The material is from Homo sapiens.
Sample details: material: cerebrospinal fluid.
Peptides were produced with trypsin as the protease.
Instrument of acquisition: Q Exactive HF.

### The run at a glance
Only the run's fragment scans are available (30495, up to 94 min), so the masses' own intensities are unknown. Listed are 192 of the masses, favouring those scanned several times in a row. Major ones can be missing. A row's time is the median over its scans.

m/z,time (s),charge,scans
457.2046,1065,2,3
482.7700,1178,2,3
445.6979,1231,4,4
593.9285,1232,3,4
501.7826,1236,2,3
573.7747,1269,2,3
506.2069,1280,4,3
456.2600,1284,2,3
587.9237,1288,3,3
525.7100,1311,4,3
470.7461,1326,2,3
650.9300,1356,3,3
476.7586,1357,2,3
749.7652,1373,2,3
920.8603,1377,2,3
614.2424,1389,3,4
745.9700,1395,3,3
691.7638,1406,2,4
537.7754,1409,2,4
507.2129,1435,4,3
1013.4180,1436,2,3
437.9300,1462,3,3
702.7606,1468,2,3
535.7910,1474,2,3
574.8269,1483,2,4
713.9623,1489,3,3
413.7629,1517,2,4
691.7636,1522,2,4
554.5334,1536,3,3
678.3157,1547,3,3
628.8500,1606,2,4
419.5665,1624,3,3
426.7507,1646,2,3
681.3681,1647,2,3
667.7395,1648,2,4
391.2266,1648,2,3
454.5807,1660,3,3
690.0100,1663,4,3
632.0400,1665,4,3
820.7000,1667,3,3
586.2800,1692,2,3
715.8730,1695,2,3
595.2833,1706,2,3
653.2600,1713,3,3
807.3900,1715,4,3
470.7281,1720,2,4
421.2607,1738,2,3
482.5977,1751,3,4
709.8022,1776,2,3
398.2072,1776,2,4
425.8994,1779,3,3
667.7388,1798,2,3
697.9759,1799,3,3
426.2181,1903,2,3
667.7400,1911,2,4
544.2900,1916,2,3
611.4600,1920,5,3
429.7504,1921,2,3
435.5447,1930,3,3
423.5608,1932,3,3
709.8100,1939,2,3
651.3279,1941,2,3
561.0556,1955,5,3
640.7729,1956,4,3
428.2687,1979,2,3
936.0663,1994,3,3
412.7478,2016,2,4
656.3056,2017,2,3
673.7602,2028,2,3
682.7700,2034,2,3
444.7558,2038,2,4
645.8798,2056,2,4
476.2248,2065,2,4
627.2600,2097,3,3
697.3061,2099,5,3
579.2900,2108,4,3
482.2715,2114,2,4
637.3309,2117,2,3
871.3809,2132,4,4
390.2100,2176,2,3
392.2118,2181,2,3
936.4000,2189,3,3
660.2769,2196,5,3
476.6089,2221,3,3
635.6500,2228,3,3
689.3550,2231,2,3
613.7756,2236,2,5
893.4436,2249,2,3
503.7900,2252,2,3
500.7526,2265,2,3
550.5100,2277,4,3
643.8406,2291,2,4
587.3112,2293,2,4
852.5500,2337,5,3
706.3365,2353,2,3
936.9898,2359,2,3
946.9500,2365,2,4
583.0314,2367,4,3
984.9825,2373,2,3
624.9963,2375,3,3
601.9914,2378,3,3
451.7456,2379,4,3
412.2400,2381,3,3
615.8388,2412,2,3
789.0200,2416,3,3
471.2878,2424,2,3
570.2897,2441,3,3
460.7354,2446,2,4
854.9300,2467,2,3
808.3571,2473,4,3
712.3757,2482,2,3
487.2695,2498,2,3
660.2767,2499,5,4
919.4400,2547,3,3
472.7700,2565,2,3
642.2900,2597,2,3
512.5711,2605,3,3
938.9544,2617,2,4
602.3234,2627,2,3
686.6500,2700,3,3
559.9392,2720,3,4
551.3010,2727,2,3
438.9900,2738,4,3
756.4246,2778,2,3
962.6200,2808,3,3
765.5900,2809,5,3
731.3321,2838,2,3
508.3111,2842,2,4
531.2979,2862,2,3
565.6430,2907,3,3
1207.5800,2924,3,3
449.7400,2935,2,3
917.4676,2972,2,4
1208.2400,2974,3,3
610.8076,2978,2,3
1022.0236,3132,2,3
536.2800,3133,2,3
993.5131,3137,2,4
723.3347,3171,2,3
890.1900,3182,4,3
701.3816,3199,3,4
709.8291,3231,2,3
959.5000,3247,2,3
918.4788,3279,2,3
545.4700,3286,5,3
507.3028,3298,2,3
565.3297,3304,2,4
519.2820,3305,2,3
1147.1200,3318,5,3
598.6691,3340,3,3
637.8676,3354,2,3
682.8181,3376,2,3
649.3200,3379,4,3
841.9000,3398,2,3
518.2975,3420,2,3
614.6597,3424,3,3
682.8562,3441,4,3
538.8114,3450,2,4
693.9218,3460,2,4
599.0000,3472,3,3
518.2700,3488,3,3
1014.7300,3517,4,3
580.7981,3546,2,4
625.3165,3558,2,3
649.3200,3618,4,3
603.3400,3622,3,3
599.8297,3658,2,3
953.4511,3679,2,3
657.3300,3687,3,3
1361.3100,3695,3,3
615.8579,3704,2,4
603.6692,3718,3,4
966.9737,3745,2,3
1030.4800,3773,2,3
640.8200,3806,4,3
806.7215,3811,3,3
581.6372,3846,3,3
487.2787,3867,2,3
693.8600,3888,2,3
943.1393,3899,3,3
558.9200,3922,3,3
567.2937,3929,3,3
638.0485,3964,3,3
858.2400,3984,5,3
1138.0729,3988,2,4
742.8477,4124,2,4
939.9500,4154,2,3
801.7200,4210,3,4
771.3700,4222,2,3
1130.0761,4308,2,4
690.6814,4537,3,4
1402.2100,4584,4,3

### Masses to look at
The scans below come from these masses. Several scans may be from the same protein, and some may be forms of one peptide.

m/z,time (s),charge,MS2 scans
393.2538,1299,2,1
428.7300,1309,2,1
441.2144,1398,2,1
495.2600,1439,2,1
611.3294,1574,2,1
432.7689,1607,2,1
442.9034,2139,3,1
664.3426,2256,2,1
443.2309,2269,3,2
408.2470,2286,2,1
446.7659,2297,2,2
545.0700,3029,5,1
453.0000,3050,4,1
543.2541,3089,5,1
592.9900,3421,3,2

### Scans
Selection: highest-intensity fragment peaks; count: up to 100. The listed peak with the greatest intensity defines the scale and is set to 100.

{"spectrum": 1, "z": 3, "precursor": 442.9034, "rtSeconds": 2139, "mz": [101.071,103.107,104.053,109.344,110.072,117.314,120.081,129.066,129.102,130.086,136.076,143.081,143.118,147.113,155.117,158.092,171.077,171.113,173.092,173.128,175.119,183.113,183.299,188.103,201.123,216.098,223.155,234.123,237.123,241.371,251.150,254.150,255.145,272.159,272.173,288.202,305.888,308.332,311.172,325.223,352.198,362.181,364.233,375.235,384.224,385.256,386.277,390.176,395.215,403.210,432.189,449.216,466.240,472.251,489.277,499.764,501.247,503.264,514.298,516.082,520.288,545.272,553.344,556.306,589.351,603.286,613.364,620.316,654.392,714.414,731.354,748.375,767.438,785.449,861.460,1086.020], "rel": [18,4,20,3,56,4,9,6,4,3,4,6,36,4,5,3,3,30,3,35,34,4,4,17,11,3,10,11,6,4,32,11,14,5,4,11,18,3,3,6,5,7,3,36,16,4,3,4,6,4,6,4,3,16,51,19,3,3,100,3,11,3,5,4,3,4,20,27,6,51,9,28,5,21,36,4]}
Peptide candidates:
1. NTLHLQMNSLR (99%)
Peak assignments:
ion	m/z
y1	175.119
y2	288.202
y3	375.235
y4	489.277
y5	620.316
y6	748.375
y7	861.460
y8++	499.764
y9++	556.306
b2	216.098
b4	466.240
y1-NH3	158.092
y4-NH3	472.251
y5-NH3	603.286
y6-NH3	731.354
b3-H2O	311.172
b4-NH3	449.216
a2	188.103
internal TLH	352.198
internal LHL	364.233
immonium Q	101.071
immonium M	104.053
immonium H	110.072

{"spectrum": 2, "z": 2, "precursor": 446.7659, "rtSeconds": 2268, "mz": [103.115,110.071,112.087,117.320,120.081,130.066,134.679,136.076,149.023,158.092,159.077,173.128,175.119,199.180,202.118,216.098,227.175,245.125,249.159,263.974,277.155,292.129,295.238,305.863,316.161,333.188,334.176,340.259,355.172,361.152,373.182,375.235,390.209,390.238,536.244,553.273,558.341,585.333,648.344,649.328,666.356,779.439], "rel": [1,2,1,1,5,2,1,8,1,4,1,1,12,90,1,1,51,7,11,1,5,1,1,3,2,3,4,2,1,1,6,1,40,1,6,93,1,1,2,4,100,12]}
Peptide candidates:
1. LIYGASIR (98%)
Peak assignments:
ion	m/z
y1	175.119
y3	375.235
y6	666.356
y7	779.439
b2	227.175
b3	390.238
y1-NH3	158.092
y6-H2O	648.344
y6-NH3	649.328
a2	199.180
internal AS	159.077
internal GAS	216.098
internal IY-CO	249.159
internal IY	277.155
internal YGA	292.129
internal IYG	334.176
immonium R-NH3	112.087
immonium Y	136.076

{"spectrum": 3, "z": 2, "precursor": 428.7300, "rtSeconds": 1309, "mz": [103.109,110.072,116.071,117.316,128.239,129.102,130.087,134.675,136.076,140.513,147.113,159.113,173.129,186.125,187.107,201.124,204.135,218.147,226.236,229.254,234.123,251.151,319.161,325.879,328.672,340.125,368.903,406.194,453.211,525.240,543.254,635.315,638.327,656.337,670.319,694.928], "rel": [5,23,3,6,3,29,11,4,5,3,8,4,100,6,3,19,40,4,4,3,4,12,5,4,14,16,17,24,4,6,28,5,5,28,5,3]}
Peptide candidates:
1. SLLHSDGK (99%)
Peak assignments:
ion	m/z
y1	147.113
y2	204.135
y3	319.161
y4	406.194
y5	543.254
y6	656.337
y6++	328.672
b2	201.124
y1-H2O	129.102
y1-NH3	130.087
y2-H2O	186.125
y2-NH3	187.107
y5-H2O	525.240
y6-H2O	638.327
b6-H2O	635.315
a2	173.129
internal LH	251.151
internal HSD	340.125
internal LHSD	453.211
immonium H	110.072

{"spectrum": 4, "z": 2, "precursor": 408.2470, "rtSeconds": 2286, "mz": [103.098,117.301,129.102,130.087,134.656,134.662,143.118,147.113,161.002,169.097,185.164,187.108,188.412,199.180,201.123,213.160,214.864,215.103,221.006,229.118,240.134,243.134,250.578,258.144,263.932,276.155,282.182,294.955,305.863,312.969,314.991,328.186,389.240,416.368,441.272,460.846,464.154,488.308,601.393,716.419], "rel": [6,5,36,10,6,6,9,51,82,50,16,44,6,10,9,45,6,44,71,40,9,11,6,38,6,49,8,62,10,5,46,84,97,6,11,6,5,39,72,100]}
Peptide candidates:
1. VDLVLEK (99%)
Peak assignments:
ion	m/z
y1	147.113
y2	276.155
y3	389.240
y4	488.308
y5	601.393
y6	716.419
b2	215.103
b3	328.186
y1-H2O	129.102
y1-NH3	130.087
y2-H2O	258.144
a2	187.108
internal LV-CO	185.164
internal DL-CO	201.123
internal LV	213.160
internal DL	229.118
internal LE	243.134
internal DLVL	441.272

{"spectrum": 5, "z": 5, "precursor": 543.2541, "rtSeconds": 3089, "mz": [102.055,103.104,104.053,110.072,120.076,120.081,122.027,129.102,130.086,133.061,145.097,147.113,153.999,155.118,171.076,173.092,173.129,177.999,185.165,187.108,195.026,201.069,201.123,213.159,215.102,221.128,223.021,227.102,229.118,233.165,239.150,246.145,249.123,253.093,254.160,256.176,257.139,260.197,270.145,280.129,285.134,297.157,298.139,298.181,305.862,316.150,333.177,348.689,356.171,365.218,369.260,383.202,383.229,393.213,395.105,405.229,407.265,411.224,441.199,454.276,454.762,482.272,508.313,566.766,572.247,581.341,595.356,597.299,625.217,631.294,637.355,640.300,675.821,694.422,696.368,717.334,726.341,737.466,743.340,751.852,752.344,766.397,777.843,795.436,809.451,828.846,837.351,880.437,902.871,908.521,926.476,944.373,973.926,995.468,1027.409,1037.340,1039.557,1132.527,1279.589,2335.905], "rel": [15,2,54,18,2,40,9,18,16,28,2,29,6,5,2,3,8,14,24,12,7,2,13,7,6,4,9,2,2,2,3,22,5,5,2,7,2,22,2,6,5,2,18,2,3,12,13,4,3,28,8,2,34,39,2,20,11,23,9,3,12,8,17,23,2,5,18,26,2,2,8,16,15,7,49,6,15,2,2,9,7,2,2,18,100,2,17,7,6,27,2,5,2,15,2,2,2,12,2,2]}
Peptide candidates:
1. LVRPEVDVMC[+119.0041]TAFHDNEETFLK (40%)
2. something else (60%)
Peak assignments:
ion	m/z
y1	147.113
y2	260.197
y3	407.265
y4	508.313
y5	637.355
y6	766.397
y7	880.437
y8	995.468
y9	1132.527
y9++	566.766
y10	1279.589
y10++	640.300
y11++	675.821
y12++	726.341
y13++	837.351
y14++	902.871
b2	213.159
b3	369.260
b5	595.356
b5++	298.181
b6	694.422
b7	809.451
b7++	405.229
b8	908.521
b8++	454.762
b9	1039.557
b10++	631.294
b12++	717.334
b16++	973.926
y1-H2O	129.102
y1-NH3	130.086
y4-NH3++	246.145
a2	185.165
internal TA-CO	145.097
internal TA	173.092
internal VD-CO	187.108
internal EV-CO	201.123
internal VD	215.102
internal TF-CO	221.128
internal PE	227.102
internal EV	229.118
internal TF	249.123
internal HD	253.093
internal RP	254.160
internal VR	256.176
internal FH-CO	257.139
internal FH	285.134
internal AFH	356.171
internal RPE	383.202
internal C[+119.0041]TA	395.105
internal PEVD	441.199
internal VRPE	482.272
immonium E	102.055
immonium M	104.053
immonium H	110.072
immonium F	120.081

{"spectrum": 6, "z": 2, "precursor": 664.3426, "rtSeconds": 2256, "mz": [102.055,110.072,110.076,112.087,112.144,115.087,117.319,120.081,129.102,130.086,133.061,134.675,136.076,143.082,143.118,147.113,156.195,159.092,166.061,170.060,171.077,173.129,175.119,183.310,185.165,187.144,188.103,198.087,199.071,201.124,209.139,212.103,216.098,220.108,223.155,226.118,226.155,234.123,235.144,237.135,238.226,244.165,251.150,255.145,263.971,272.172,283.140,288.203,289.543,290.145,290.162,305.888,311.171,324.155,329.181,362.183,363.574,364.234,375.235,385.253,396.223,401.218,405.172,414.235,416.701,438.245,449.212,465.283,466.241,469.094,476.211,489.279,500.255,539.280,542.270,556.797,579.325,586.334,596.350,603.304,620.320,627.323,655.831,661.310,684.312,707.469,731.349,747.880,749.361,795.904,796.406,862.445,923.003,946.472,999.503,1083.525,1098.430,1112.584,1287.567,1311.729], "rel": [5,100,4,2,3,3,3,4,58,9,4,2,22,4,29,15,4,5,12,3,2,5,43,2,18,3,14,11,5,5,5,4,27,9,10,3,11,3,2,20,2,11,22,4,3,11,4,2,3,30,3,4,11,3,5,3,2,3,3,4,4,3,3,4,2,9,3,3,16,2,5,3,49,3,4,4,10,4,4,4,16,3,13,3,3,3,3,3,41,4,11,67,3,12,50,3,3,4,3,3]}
Against scan 1, this peptide measures about 0.98 Da heavier. The peaks in common include that scan's b2, b4, y1, y2, y3, y4 and y5. Moved by the same mass, divided by the ion's charge: that scan's y6 to 749.361, y7 to 862.445, y8++ to 500.255, y9++ to 556.797.
Peptide candidates:
1. NTLHLQ[+0.9840]MNSLR (99%)
Peak assignments:
ion	m/z
y1	175.119
y2	288.203
y3	375.235
y4	489.279
y5	620.320
y6	749.361
y7	862.445
y8	999.503
y8++	500.255
y9	1112.584
y9++	556.797
b2	216.098
b3	329.181
b4	466.241
b5	579.325
b5++	290.162
y6-H2O	731.349
b2-H2O	198.087
b2-NH3	199.071
b3-H2O	311.171
b4-NH3	449.212
a2	188.103
a4	438.245
prec-NH3++	655.831
internal SL-CO	173.129
internal SL	201.124
internal LH-CO	223.155
internal LH	251.150
internal LHL	364.234
internal TLHL	465.283
immonium H	110.072
immonium R-NH3	112.087

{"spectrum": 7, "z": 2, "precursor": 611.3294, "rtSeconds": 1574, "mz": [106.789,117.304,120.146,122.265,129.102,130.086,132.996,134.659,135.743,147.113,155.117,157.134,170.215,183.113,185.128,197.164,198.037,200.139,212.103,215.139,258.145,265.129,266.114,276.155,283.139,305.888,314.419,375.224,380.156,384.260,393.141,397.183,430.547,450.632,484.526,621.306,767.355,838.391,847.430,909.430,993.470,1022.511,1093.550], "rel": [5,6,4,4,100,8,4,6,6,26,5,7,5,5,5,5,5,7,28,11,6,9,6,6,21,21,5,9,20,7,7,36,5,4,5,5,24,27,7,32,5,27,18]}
Peptide candidates:
1. KALAAGGYDVEK (99%)
Peak assignments:
ion	m/z
y1	147.113
y2	276.155
y3	375.224
y7	767.355
y8	838.391
y9	909.430
y10	1022.511
y11	1093.550
b2	200.139
b4	384.260
b9	847.430
y1-H2O	129.102
y1-NH3	130.086
y2-H2O	258.145
b2-NH3	183.113
internal GGYD	393.141

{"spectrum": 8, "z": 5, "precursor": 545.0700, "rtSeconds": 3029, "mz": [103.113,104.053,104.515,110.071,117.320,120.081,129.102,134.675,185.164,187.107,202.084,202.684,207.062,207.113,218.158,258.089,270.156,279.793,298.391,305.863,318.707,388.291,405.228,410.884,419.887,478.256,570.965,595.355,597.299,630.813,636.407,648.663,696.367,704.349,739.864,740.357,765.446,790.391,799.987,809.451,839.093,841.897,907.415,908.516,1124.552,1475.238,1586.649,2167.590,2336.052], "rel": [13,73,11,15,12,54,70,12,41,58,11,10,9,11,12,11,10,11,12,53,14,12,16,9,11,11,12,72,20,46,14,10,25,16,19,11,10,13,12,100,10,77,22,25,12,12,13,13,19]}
Peptide candidates:
1. LVRPEVDVMCTAFHDNEETFLKK (90%)
Peak assignments:
ion	m/z
y3	388.291
y5	636.407
y5++	318.707
y6	765.446
y10++	630.813
y11++	704.349
y12++	739.864
y13++	790.391
y14++	841.897
y15++	907.415
b5	595.355
b7	809.451
b7++	405.228
b8	908.516
y1-H2O	129.102
y20-NH3	2336.052
b10-H2O	1124.552
a2	185.164
immonium M	104.053
immonium H	110.071
immonium F	120.081

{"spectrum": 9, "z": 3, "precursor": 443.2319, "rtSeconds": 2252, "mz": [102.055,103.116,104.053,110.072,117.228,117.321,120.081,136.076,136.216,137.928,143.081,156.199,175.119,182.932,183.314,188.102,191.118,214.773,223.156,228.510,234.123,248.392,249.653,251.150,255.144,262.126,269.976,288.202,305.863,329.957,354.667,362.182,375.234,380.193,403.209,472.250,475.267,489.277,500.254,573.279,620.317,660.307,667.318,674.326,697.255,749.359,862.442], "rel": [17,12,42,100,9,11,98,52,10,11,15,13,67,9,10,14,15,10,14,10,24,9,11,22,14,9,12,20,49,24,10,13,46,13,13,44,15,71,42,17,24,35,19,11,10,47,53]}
The same neutral mass as scan 6, in a different charge state and at about the same time. The peaks in common include that scan's y1, y2, y3, y4, y5, y6, y7 and y8++.
Peptide candidates:
1. NTLHLQ[+0.9840]MNSLR (99%)
Peak assignments:
ion	m/z
y1	175.119
y2	288.202
y3	375.234
y4	489.277
y5	620.317
y6	749.359
y7	862.442
y8++	500.254
y4-NH3	472.250
a2	188.102
internal LH-CO	223.156
internal LH	251.150
internal HLQ[+0.9840]	380.193
immonium M	104.053
immonium H	110.072

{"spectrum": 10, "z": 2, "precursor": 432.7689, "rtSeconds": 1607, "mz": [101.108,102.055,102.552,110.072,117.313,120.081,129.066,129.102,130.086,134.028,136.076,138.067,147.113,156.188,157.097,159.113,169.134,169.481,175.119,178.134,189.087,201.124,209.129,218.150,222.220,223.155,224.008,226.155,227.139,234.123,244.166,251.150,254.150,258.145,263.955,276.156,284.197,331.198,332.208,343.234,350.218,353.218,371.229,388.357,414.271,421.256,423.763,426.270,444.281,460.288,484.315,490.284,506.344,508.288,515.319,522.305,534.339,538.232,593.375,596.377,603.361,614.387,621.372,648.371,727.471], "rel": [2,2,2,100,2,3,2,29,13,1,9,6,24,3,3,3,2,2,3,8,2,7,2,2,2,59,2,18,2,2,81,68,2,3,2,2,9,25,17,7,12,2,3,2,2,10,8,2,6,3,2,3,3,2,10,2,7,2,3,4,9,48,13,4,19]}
Peptide candidates:
1. HLVALSPK (99%)
Peak assignments:
ion	m/z
y1	147.113
y2	244.166
y3	331.198
y4	444.281
y5	515.319
y6	614.387
y7	727.471
b2	251.150
b3	350.218
b4	421.256
b5	534.339
b6	621.372
y1-H2O	129.102
y1-NH3	130.086
y2-H2O	226.155
y2-NH3	227.139
y4-H2O	426.270
y6-H2O	596.377
b3-H2O	332.208
b6-H2O	603.361
a2	223.155
a5	506.344
a6	593.375
prec-H2O++	423.763
internal LS	201.124
internal LVA	284.197
internal VALS	371.229
immonium K	101.108
immonium H	110.072

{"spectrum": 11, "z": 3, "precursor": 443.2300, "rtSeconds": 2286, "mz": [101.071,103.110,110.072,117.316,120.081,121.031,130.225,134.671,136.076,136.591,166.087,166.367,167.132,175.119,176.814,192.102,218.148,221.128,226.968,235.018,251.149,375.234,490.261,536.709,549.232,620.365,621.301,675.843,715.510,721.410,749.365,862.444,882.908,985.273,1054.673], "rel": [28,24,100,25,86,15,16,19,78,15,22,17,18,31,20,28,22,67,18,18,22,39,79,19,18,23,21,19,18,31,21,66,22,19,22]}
Same neutral mass as scan 6, in a different charge state and at about the same time. A modification may sit on another residue here, which would move the fragments between the two sites. Shared peaks include scan 6's y1, y3, y6 and y7.
Peptide candidates:
1. NTLHLQMN[+0.9840]SLR (99%)
Peak assignments:
ion	m/z
y1	175.119
y3	375.234
y4	490.261
y5	621.301
y6	749.365
y7	862.444
immonium Q	101.071
immonium H	110.072

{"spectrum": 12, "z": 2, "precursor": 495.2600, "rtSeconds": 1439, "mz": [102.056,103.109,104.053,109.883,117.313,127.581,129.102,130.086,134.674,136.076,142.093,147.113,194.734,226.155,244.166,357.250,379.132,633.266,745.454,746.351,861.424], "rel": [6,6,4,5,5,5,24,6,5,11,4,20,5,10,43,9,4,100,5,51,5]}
Peptide candidates:
1. MRTEDLPK (75%)
2. something else (25%)
Peak assignments:
ion	m/z
y1	147.113
y2	244.166
y3	357.250
b5	633.266
b6	746.351
y1-H2O	129.102
y1-NH3	130.086
y2-H2O	226.155
immonium E	102.056
immonium M	104.053

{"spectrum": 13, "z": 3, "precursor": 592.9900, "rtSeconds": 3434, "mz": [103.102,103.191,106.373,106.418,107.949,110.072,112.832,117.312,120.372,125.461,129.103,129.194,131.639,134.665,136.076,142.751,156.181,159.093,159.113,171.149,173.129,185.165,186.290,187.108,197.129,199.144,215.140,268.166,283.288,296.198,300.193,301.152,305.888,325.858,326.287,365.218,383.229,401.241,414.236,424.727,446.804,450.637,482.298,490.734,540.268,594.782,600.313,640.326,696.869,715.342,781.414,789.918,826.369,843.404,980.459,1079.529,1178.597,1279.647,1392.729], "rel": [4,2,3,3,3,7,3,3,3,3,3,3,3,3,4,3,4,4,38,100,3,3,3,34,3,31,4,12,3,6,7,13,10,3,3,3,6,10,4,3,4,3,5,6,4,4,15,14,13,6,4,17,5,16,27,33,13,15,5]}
Peptide candidates:
1. VVSVLTVVHQDWLN[-17.0265]GK (60%)
2. something else (40%)
Peak assignments:
ion	m/z
y3	301.152
y4	414.236
y5	600.313
y6	715.342
y7	843.404
y8	980.459
y8++	490.734
y9	1079.529
y9++	540.268
y10	1178.597
y11	1279.647
y11++	640.326
y12	1392.729
y12++	696.869
y14++	789.918
b2	199.144
y1-H2O	129.103
y2-NH3	187.108
y7-NH3	826.369
b3-H2O	268.166
a2	171.149
internal LT-H2O	197.129
internal LT	215.140
internal SVL	300.193
internal SVLT	401.241
immonium H	110.072
immonium W	159.093

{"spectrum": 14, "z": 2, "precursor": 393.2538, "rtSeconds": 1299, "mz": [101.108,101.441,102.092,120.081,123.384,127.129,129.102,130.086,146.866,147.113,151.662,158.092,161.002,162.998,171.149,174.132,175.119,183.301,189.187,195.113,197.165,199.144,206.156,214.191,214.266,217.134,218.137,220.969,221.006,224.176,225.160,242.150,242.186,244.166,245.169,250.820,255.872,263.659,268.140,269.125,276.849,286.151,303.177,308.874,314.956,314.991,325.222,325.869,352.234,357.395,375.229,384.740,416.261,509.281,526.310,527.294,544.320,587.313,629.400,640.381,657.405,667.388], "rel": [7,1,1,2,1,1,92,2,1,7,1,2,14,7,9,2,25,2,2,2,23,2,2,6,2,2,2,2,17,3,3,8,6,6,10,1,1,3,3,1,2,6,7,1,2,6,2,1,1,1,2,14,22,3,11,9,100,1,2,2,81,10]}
Peptide candidates:
1. LKGAIQR (50%)
2. KLAGALGR (5%)
3. something else (45%)
The fragments do not clearly separate these candidates.
Peak assignments for the first candidate:
ion	m/z
y1	175.119
y2	303.177
y3	416.261
y5	544.320
b2	242.186
y1-NH3	158.092
y2-NH3	286.151
y5-NH3	527.294
b2-H2O	224.176
b2-NH3	225.160
b4-H2O	352.234
a2	214.191
prec-NH3++	384.740
internal GAI	242.150
immonium K	101.108

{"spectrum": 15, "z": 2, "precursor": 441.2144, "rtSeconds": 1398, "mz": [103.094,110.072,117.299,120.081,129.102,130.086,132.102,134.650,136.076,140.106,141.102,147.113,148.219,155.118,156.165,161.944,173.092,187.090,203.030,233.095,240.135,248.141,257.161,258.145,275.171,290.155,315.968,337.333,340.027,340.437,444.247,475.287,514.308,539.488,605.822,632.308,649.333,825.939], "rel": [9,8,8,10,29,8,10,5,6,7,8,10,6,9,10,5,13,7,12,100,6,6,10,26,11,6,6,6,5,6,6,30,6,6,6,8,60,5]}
Peptide candidates:
1. TMNM[+15.9949]IQK (90%)
Peak assignments:
ion	m/z
y1	147.113
y2	275.171
y5	649.333
b2	233.095
y1-H2O	129.102
y1-NH3	130.086
y2-H2O	257.161
y2-NH3	258.145
y5-NH3	632.308

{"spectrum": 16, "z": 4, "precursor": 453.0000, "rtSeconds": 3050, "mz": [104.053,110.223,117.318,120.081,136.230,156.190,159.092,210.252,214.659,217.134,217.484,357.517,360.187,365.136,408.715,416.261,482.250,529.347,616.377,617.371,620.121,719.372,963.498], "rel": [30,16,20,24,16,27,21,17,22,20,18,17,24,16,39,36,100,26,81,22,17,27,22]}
Peptide candidates:
1. ARPHAWPFMVSLQLR (90%)
Peak assignments:
ion	m/z
y3	416.261
y4	529.347
y5	616.377
b6	719.372
b6++	360.187
b7++	408.715
b8	963.498
b8++	482.250
immonium M	104.053
immonium F	120.081
immonium W	159.092

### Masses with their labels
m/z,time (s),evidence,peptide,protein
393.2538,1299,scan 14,LKGAIQR (uncertain),-
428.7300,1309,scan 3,SLLHSDGK,IGKV2D-29 (or a close relative)
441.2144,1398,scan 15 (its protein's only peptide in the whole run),TMNM[+15.9949]IQK,SKA2 (rests on one peptide)
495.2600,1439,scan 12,MRTEDLPK (uncertain),"FCGR3A (or a close relative), if the peptide is right"
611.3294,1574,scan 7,KALAAGGYDVEK,H1-5
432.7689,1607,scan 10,HLVALSPK,SERPINA6
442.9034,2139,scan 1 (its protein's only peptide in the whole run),NTLHLQMNSLR,IGHV3-38-3 (rests on one peptide)
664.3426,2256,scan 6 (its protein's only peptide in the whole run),NTLHLQ[+0.9840]MNSLR,IGHV3-38-3 (rests on one peptide)
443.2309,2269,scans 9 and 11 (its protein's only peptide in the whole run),NTLHLQ[+0.9840]MNSLR,IGHV3-38-3 (rests on one peptide)
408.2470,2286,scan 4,VDLVLEK,GM2A
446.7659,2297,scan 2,LIYGASIR,IGKV3D-15
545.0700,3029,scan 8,LVRPEVDVMCTAFHDNEETFLKK,ALB
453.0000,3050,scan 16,ARPHAWPFMVSLQLR,ELANE
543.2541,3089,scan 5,LVRPEVDVMC[+119.0041]TAFHDNEETFLK (only a guess),"ALB, if the peptide is right"
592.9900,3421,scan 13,VVSVLTVVHQDWLN[-17.0265]GK (uncertain),"IGHG2, if the peptide is right"